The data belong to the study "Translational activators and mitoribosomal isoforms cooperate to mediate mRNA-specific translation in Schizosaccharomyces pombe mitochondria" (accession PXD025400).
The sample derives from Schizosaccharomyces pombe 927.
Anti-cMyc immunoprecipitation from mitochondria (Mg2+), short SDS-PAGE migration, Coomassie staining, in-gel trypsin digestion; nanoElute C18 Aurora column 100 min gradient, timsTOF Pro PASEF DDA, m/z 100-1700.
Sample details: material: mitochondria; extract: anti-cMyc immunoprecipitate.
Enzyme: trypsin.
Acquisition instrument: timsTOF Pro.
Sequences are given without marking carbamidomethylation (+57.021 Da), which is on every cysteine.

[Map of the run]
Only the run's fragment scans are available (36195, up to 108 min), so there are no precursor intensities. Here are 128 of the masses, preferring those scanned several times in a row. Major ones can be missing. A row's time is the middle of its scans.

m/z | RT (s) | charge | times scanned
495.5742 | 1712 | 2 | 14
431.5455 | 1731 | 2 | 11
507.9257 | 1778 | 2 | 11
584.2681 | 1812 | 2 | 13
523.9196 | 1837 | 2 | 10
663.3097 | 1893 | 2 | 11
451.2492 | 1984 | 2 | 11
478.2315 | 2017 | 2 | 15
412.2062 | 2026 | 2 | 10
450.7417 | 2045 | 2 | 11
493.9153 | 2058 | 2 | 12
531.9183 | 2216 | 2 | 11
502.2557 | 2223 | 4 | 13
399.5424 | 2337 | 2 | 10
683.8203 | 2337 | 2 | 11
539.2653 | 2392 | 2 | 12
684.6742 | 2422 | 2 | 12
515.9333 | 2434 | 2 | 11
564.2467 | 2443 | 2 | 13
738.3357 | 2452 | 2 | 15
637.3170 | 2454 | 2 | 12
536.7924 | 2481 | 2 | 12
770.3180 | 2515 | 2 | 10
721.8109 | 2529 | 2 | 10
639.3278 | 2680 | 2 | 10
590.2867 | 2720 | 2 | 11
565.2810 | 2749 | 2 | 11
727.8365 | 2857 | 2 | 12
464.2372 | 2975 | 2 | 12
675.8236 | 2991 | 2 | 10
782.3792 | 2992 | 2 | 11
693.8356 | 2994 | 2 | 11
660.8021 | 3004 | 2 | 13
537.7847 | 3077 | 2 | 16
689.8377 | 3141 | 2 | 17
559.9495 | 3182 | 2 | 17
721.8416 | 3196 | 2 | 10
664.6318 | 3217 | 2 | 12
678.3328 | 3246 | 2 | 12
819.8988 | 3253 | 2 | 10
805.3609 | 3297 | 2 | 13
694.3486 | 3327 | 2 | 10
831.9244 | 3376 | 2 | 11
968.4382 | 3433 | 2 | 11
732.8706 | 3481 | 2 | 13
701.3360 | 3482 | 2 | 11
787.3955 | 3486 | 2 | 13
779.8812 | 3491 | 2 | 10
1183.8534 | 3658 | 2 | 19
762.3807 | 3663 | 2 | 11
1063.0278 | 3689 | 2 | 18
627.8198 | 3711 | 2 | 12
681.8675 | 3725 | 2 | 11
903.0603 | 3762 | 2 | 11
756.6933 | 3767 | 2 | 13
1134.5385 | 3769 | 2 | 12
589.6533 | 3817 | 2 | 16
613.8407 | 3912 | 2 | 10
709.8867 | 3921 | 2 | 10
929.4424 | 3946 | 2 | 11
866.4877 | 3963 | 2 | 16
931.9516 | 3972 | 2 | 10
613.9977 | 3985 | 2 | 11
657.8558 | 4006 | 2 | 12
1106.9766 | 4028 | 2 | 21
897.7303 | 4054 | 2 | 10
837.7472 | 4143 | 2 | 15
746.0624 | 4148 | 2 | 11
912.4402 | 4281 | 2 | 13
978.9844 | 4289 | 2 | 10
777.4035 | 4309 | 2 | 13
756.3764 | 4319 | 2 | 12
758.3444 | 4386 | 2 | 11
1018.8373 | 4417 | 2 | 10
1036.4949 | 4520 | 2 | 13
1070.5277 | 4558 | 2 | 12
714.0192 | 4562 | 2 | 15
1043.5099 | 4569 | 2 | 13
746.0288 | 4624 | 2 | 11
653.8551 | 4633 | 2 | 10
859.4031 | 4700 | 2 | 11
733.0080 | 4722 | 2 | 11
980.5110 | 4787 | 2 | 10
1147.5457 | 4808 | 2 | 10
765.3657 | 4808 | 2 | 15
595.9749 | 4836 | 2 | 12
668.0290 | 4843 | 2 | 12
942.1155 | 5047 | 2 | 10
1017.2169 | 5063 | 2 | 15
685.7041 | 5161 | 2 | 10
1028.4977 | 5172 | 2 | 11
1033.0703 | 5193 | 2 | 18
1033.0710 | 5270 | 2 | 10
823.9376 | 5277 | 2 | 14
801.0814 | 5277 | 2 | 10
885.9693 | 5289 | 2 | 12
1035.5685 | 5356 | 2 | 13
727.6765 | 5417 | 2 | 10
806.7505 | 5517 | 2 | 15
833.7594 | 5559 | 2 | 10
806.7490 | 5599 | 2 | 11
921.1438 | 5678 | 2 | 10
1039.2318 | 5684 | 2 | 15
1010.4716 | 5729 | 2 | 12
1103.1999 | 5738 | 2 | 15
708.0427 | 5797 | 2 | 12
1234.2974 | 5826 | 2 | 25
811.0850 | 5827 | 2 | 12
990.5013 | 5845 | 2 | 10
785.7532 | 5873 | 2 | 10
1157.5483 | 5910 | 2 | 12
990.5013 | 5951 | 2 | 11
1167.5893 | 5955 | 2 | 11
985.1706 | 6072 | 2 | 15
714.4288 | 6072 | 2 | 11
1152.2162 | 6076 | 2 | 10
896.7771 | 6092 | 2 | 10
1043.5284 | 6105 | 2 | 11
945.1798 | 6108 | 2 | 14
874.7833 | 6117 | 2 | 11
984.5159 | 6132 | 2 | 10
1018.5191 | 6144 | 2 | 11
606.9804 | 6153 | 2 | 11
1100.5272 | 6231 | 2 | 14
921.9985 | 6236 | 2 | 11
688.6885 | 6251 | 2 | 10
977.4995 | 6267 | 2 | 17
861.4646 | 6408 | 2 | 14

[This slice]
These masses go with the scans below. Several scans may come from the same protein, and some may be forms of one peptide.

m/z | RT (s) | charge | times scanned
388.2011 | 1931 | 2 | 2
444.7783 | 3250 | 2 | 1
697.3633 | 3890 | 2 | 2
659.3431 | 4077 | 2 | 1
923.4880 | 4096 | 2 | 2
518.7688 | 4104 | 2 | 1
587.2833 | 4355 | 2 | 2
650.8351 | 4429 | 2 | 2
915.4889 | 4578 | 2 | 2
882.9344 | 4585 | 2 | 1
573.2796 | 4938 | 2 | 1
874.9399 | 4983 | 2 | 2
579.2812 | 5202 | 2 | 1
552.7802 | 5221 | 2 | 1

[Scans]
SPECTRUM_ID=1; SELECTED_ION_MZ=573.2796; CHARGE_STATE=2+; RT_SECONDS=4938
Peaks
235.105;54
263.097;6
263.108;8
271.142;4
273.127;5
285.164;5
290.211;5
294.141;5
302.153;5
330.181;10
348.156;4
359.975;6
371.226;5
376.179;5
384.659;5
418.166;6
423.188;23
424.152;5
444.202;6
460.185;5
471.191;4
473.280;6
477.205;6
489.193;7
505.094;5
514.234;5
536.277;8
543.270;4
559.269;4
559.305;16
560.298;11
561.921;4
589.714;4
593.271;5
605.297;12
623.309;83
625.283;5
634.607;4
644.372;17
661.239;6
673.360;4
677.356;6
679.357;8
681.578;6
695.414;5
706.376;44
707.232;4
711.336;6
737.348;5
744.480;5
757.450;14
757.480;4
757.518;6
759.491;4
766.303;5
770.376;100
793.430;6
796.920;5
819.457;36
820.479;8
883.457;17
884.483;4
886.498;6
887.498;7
Interpretation: DFLFSLM(+15.99)EK
Match confidence: 0.99
Competing matches: none in contention
From: Ubiquinone biosynthesis O-methyltransferase, mitochondrial (coq3, O74421)
Fragment matches:
mz,ion
423.19,y3 +M(+15.99)EK
536.28,y4 +L
623.31,y5 +S
770.38,y6 +F
883.46,y7 +L
263.11,b2 +DF
605.30,y5-H2O
706.38,y6-CH4SO
235.11,a2
477.21,internal SLM(+15.99)E

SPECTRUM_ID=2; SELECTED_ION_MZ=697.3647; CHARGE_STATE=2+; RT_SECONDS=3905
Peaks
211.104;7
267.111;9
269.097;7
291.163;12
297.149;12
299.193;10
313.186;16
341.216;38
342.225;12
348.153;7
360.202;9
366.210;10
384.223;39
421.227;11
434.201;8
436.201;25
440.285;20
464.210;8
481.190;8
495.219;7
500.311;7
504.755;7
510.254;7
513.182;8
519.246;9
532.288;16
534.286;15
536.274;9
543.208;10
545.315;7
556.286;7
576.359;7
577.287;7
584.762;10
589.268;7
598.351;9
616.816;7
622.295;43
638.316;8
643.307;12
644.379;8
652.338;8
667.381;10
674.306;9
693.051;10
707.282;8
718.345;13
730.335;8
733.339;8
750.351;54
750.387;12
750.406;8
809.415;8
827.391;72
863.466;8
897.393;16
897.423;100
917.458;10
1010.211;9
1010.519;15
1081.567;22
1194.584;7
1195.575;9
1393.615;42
Interpretation: VVNAIFQSVCTR
Match confidence: 0.99
Competing matches: none in contention
From: Potassium transport protein 1 (trk1, P47946)
Fragment matches:
mz,ion
436.20,y3 +CTR
622.30,y5 +SV
750.35,y6 +Q
897.42,y7 +F
1010.52,y8 +I
1081.57,y9 +A
1195.58,y10 +N
313.19,b3 +VVN
384.22,b4 +A
644.38,b6 +IF
733.34,y6-NH3
366.21,b4-H2O

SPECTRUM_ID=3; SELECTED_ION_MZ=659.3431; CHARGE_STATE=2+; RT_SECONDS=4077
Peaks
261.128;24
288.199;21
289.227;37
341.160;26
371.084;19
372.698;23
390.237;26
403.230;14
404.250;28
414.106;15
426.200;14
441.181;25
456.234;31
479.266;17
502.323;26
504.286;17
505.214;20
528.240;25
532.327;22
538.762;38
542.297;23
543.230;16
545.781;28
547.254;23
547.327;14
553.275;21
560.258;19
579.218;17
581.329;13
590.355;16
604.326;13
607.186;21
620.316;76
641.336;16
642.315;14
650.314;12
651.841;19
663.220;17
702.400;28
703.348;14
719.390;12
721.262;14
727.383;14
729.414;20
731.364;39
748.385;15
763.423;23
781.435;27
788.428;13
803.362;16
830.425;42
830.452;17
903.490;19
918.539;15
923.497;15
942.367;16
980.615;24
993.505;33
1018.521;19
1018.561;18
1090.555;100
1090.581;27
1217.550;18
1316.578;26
Interpretation: NLPYEANIDIR
Match confidence: 0.99
Competing matches: none in contention
From: GPN-loop GTPase 1 (SPBC119.15, O42906)
Fragment matches:
mz,ion
288.20,y2 +IR
403.23,y3 +D
993.51,y8
1090.56,y9 +P
545.78,y9²⁺

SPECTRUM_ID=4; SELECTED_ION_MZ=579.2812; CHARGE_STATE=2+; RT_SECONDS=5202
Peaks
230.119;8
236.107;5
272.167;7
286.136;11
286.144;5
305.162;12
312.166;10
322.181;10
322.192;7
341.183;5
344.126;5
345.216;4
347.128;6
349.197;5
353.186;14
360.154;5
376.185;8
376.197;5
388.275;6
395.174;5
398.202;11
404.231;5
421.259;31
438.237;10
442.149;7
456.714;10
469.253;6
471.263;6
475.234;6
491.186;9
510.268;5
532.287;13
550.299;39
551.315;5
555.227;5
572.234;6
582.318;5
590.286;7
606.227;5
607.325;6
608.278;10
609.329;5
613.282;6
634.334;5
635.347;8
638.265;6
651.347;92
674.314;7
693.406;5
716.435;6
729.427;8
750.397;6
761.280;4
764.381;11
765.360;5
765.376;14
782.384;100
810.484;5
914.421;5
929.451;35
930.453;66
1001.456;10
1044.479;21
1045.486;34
Interpretation: LDFMTEVFR
Match confidence: 0.90
Competing matches: none in contention
From: Ubiquinone biosynthesis O-methyltransferase, mitochondrial (coq3, O74421)
Fragment matches:
mz,ion
322.19,y2 +FR
421.26,y3 +V
550.30,y4 +E
651.35,y5 +T
782.38,y6 +M
929.45,y7 +F
1044.48,y8 +D
376.19,b3 +LDF
608.28,b5 +MT
305.16,y2-NH3
404.23,y3-NH3
532.29,y4-H2O
764.38,y6-H2O
765.36,y6-NH3
456.71,y7-NH3²⁺

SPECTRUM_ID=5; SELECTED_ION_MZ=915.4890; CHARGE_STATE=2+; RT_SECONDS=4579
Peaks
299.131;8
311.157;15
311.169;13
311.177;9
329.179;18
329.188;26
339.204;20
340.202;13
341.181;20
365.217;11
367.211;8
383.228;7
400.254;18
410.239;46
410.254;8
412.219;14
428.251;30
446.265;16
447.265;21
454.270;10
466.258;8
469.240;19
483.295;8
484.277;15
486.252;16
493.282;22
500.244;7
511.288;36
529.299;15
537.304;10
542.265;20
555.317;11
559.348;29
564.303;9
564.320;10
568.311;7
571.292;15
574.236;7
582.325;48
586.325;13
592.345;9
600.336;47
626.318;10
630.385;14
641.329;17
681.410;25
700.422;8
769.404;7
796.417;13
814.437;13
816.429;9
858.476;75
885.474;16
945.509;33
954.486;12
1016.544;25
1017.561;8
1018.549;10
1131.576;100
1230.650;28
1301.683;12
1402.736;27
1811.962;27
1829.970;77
Interpretation: LGASVTAVDASPMAIEVAK
Match confidence: 0.99
Competing matches: none in contention
From: Ubiquinone biosynthesis O-methyltransferase, mitochondrial (coq3, O74421)
Fragment matches:
mz,ion
446.27,y4
559.35,y5 +I
630.39,y6 +A
858.48,y8 +PM
945.51,y9 +S
1016.54,y10 +A
1131.58,y11 +D
1230.65,y12 +V
1301.68,y13 +A
1402.74,y14 +T
329.18,b4
428.25,b5 +V
529.30,b6 +T
600.34,b7 +A
814.44,b9 +VD
885.47,b10 +A
311.17,b4-H2O
410.24,b5-H2O
511.29,b6-H2O
582.33,b7-H2O
796.42,b9-H2O
954.49,b11-H2O
1829.97,prec
542.27,internal PMAIE

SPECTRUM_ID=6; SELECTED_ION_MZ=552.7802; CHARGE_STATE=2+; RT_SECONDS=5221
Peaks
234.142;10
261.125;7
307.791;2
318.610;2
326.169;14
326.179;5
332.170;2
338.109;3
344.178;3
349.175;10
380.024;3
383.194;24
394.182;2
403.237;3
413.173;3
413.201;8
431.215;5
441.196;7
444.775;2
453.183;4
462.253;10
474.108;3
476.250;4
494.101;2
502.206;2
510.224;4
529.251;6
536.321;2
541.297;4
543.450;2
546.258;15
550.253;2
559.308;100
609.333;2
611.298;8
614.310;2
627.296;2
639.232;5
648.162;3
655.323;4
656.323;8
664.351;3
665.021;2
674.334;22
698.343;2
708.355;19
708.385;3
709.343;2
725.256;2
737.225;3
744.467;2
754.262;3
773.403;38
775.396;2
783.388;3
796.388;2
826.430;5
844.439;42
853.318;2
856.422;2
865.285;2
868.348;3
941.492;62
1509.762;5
Interpretation: unidentified

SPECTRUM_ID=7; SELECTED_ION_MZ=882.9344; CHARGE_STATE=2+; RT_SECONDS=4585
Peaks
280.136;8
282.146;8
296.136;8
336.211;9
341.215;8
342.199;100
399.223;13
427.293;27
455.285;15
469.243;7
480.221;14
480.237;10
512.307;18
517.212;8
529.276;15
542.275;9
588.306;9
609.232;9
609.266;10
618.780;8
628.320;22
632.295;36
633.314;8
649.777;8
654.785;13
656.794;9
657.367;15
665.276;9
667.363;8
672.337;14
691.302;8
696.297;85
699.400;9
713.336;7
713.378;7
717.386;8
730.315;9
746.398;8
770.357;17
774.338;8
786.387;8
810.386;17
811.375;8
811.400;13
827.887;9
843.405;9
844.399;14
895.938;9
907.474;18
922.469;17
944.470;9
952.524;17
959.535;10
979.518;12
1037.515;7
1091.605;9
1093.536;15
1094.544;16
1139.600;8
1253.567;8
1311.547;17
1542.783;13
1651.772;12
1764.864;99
Interpretation: ILDIGCGGGILSESM(+15.99)AR
Match confidence: 0.99
Competing matches: none in contention
From: Ubiquinone biosynthesis O-methyltransferase, mitochondrial (coq3, O74421)
Fragment matches:
mz,ion
480.22,y4
609.27,y5 +E
696.30,y6 +S
922.47,y8 +IL
1093.54,y11 +GGG
1253.57,y12 +C
1651.77,y16
342.20,b3 +ILD
455.29,b4 +I
512.31,b5 +G
672.34,b6 +C
786.39,b8 +GG
843.41,b9 +G
632.30,y6-CH4SO
618.78,y12-NH3²⁺
427.29,a4
1764.86,prec
341.22,internal GGIL
399.22,internal LDIG
1094.54,y11+i

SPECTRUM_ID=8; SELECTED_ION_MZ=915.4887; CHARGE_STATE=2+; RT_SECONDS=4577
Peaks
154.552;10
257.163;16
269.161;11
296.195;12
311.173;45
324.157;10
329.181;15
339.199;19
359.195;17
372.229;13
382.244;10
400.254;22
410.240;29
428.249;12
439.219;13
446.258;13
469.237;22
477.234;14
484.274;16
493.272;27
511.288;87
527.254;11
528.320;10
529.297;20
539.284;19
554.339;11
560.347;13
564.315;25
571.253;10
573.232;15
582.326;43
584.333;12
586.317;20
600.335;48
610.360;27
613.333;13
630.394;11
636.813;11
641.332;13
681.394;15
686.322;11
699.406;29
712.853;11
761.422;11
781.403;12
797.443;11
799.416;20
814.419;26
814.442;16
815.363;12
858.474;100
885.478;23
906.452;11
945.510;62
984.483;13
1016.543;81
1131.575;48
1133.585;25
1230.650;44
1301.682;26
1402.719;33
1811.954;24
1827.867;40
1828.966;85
The same precursor as scan 5 and at about the same time. Shared peaks include scan 5's y6, y8, y9, y10, y11, y12, y13 and y14.
Interpretation: LGASVTAVDASPMAIEVAK
Match confidence: 0.99
Competing matches: none in contention
From: Ubiquinone biosynthesis O-methyltransferase, mitochondrial (coq3, O74421)
Fragment matches:
mz,ion
446.26,y4
630.39,y6 +AI
761.42,y7 +M
858.47,y8 +P
945.51,y9 +S
1016.54,y10 +A
1131.58,y11 +D
1230.65,y12 +V
1301.68,y13 +A
1402.72,y14 +T
329.18,b4
428.25,b5 +V
529.30,b6 +T
600.34,b7 +A
699.41,b8 +V
814.44,b9 +D
885.48,b10 +A
311.17,b4-H2O
410.24,b5-H2O
511.29,b6-H2O
582.33,b7-H2O
681.39,b8-H2O
400.25,a5
359.20,internal ASVT
641.33,internal PMAIEV

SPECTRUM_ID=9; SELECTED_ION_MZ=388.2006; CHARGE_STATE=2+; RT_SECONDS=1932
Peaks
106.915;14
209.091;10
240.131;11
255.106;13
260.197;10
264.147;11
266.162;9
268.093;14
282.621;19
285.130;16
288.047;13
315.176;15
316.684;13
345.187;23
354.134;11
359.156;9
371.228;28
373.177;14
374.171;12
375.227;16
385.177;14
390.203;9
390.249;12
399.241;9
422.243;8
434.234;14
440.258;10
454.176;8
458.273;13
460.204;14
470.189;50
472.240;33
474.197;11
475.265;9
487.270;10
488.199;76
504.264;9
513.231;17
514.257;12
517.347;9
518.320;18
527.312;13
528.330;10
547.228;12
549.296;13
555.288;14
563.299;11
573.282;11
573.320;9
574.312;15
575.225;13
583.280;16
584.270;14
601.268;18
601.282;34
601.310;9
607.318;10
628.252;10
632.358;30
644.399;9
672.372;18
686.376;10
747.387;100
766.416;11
Interpretation: EPSISSR
Match confidence: 0.30
Competing matches: none in contention
From: Potassium transport protein 1 (trk1, P47946), if the peptide is right
Fragment matches:
mz,ion
549.30,y5
514.26,b5
601.28,b6 +S
209.09,b2-H2O
583.28,b6-H2O

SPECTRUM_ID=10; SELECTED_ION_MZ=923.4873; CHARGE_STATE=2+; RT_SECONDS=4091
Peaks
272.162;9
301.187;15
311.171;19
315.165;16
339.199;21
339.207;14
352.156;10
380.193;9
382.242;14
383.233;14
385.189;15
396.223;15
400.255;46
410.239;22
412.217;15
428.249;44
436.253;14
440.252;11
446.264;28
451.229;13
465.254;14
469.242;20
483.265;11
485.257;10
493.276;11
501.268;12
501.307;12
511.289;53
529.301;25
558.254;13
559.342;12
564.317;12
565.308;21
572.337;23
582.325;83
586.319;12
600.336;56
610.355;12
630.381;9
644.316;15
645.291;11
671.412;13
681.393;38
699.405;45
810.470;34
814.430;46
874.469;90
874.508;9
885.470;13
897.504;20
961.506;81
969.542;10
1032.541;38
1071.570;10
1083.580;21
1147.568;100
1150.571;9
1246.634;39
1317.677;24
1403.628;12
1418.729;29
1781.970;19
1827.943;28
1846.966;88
Relative to scan 5, this peptide measures about 16.00 Da heavier. The peaks in common include scan 5's b5, b6, b7, b9, b10, y4, y5 and y6. Shifted by that mass: that scan's y8 to 874.47, y9 to 961.51, y10 to 1032.54, y11 to 1147.57, y12 to 1246.63.
Interpretation: LGASVTAVDASPM(+15.99)AIEVAK
Match confidence: 0.99
Competing matches: none in contention
From: Ubiquinone biosynthesis O-methyltransferase, mitochondrial (coq3, O74421)
Fragment matches:
mz,ion
446.26,y4
559.34,y5 +I
630.38,y6 +A
874.47,y8 +PM(+15.99)
961.51,y9 +S
1032.54,y10 +A
1147.57,y11 +D
1246.63,y12 +V
1317.68,y13 +A
1418.73,y14 +T
428.25,b5
529.30,b6 +T
600.34,b7 +A
699.41,b8 +V
814.43,b9 +D
885.47,b10 +A
810.47,y8-CH4SO
897.50,y9-CH4SO
311.17,b4-H2O
410.24,b5-H2O
511.29,b6-H2O
582.33,b7-H2O
681.39,b8-H2O
400.26,a5
501.31,a6
671.41,a8
272.16,internal VTA
315.17,internal GASV

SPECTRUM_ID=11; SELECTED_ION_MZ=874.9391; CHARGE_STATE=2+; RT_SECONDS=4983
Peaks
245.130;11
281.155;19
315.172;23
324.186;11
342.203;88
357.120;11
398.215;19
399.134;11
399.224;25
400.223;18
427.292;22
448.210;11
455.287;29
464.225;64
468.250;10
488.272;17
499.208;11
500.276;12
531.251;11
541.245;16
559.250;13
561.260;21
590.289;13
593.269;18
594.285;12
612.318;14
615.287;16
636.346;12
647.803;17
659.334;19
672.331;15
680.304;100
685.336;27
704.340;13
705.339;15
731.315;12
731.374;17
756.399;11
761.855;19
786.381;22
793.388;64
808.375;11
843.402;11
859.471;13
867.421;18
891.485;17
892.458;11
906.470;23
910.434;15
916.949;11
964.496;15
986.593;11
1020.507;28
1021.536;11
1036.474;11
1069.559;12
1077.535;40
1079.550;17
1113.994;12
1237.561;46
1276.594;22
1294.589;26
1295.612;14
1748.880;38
Compared with scan 7, the neutral mass is about 15.99 Da lighter. The peaks in common include scan 7's b3, b4, b6, b8 and b9. Shifted by that mass: scan 7's y4 to 464.23, y5 to 593.27, y6 to 680.30, y8 to 906.47, y11 to 1077.54.
Interpretation: ILDIGCGGGILSESMAR
Match confidence: 0.99
Competing matches: none in contention
From: Ubiquinone biosynthesis O-methyltransferase, mitochondrial (coq3, O74421)
Fragment matches:
mz,ion
464.23,y4
593.27,y5 +E
680.30,y6 +S
793.39,y7 +L
906.47,y8 +I
1020.51,y10 +GG
1077.54,y11 +G
1237.56,y12 +C
1294.59,y13 +G
647.80,y13²⁺
704.34,y14²⁺ +I
761.86,y15²⁺ +D
342.20,b3 +ILD
455.29,b4 +I
672.33,b6 +GC
786.38,b8 +GG
843.40,b9 +G
1069.56,b11 +IL
1276.59,y13-H2O
324.19,b3-H2O
427.29,a4
399.22,internal LDIG

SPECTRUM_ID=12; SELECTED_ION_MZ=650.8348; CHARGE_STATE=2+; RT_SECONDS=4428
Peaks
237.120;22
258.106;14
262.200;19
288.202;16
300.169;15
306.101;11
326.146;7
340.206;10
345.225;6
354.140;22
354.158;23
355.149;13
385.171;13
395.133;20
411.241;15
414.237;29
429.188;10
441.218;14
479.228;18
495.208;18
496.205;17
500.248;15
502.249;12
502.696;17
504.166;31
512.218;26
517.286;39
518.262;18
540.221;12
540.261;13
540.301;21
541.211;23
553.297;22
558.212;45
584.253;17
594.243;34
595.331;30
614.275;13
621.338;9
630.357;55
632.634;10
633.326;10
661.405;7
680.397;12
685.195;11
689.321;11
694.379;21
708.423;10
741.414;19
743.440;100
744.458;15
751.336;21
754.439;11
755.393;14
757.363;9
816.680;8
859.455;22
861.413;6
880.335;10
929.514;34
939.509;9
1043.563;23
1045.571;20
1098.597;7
Interpretation: EQNWIINDIR
Match confidence: 0.99
Competing matches: none in contention
From: Ubiquinone biosynthesis O-methyltransferase, mitochondrial (coq3, O74421)
Fragment matches:
mz,ion
288.20,y2 +IR
630.36,y5 +IND
743.44,y6 +I
929.51,y7 +W
1043.56,y8 +N
258.11,b2 +EQ
500.25,y4-NH3
354.14,b3-H2O
540.22,b4-H2O
541.21,b4-NH3
429.19,internal QNW

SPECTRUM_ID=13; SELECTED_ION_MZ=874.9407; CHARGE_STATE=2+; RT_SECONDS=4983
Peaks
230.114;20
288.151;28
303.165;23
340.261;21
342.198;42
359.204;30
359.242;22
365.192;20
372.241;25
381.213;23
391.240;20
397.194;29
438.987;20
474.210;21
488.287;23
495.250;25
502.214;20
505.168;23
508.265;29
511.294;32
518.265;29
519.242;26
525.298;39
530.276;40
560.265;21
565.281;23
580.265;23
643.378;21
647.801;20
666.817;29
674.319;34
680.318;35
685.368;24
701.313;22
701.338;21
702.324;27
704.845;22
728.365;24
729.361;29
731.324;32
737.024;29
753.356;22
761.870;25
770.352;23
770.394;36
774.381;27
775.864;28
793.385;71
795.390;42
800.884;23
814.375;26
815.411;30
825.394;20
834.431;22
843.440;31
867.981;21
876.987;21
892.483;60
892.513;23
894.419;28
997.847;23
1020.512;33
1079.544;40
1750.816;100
Same precursor as scan 11 and at about the same time. Shared peaks include that scan's b3, y7, y10 and y13²⁺.
Interpretation: ILDIGCGGGILSESMAR
Match confidence: 0.90
Competing matches: none in contention
From: Ubiquinone biosynthesis O-methyltransferase, mitochondrial (coq3, O74421)
Fragment matches:
mz,ion
793.39,y7
1020.51,y10 +GGI
647.80,y13²⁺ +GCG
342.20,b3 +ILD
729.36,b7
530.28,y11-H2O²⁺
825.39,b9-H2O

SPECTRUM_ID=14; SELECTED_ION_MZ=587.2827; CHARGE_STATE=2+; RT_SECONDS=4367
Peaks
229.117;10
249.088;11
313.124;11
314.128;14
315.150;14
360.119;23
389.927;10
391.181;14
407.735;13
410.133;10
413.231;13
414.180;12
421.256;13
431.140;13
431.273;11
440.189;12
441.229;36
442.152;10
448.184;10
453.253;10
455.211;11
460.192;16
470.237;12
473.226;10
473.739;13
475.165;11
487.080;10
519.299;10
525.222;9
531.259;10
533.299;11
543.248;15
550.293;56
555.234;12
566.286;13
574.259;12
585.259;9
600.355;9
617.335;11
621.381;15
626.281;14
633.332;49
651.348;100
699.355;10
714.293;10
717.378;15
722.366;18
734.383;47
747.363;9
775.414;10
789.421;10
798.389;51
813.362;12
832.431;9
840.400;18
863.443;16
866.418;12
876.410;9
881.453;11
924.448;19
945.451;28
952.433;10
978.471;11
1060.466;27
Against scan 4, this peptide measures about 16.00 Da heavier. The peaks in common include that scan's y3, y4 and y5. Shifted by that mass: that scan's y6 to 798.39, y7 to 945.45, y8 to 1060.47.
Interpretation: LDFM(+15.99)TEVFR
Match confidence: 0.99
Competing matches: none in contention
From: Ubiquinone biosynthesis O-methyltransferase, mitochondrial (coq3, O74421)
Fragment matches:
mz,ion
421.26,y3 +VFR
550.29,y4 +E
651.35,y5 +T
798.39,y6 +M(+15.99)
945.45,y7 +F
473.23,y7²⁺
1060.47,y8 +D
229.12,b2 +LD
633.33,y5-H2O
734.38,y6-CH4SO
391.18,y6-NH3²⁺
881.45,y7-CH4SO
441.23,y7-CH4SO²⁺

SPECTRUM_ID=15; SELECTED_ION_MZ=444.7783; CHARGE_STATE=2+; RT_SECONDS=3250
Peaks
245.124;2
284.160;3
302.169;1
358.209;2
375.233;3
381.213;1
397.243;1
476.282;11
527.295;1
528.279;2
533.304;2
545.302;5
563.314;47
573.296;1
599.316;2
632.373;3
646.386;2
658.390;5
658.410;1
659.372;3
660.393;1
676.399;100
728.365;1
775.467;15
Interpretation: LVLSTISR
Match confidence: 0.99
Competing matches: none in contention
From: Ubiquinone biosynthesis O-methyltransferase, mitochondrial (coq3, O74421)
Fragment matches:
mz,ion
375.23,y3 +ISR
476.28,y4 +T
563.31,y5 +S
676.40,y6 +L
775.47,y7 +V
245.12,y2-NH3
358.21,y3-NH3
545.30,y5-H2O
658.39,y6-H2O
659.37,y6-NH3
284.16,internal LST-H2O
302.17,internal LST

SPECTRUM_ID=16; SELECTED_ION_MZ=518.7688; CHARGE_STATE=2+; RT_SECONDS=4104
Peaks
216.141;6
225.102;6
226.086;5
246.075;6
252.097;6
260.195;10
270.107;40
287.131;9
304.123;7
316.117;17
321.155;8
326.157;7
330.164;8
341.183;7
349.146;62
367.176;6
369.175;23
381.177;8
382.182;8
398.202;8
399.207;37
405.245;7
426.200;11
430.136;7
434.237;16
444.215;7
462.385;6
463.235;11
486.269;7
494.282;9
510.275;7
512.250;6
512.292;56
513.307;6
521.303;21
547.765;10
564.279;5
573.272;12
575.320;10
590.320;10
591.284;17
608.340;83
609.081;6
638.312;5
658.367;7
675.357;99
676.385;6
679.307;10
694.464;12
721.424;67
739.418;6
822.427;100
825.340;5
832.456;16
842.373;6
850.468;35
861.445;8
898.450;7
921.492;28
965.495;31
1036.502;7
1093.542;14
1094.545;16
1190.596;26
Interpretation: ADELSNFLK
Match confidence: 0.99
Competing matches: none in contention
From: Ubiquinone biosynthesis O-methyltransferase, mitochondrial (coq3, O74421)
Fragment matches:
mz,ion
260.20,y2 +LK
521.30,y4 +NF
608.34,y5 +S
721.42,y6 +L
850.47,y7 +E
965.50,y8 +D
316.12,b3 +ADE
832.46,y7-H2O
330.16,internal ELS

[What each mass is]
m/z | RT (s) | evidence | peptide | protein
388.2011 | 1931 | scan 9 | EPSISSR (only a guess) | trk1, if the peptide is right
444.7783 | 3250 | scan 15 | LVLSTISR | coq3
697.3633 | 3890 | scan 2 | VVNAIFQSVCTR | trk1
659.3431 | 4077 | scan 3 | NLPYEANIDIR | SPBC119.15
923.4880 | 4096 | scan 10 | LGASVTAVDASPM(+15.99)AIEVAK | coq3
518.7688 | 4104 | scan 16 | ADELSNFLK | coq3
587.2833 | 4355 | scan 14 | LDFM(+15.99)TEVFR | coq3
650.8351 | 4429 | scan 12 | EQNWIINDIR | coq3
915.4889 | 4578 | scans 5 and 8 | LGASVTAVDASPMAIEVAK | coq3
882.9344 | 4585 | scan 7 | ILDIGCGGGILSESM(+15.99)AR | coq3
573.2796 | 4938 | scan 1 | DFLFSLM(+15.99)EK | coq3
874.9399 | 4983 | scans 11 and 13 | ILDIGCGGGILSESMAR | coq3
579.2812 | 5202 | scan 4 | LDFMTEVFR | coq3
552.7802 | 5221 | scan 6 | unknown | -

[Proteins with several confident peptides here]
- Scans 1, 4, 5, 7, 8, 10, 11, 12, 13, 14, 15 and 16: 7 peptides of Ubiquinone biosynthesis O-methyltransferase, mitochondrial (coq3, O74421). These scans cover residues 66-74, 84-119, 165-173, 180-187 and 219-237 of its 274 residues.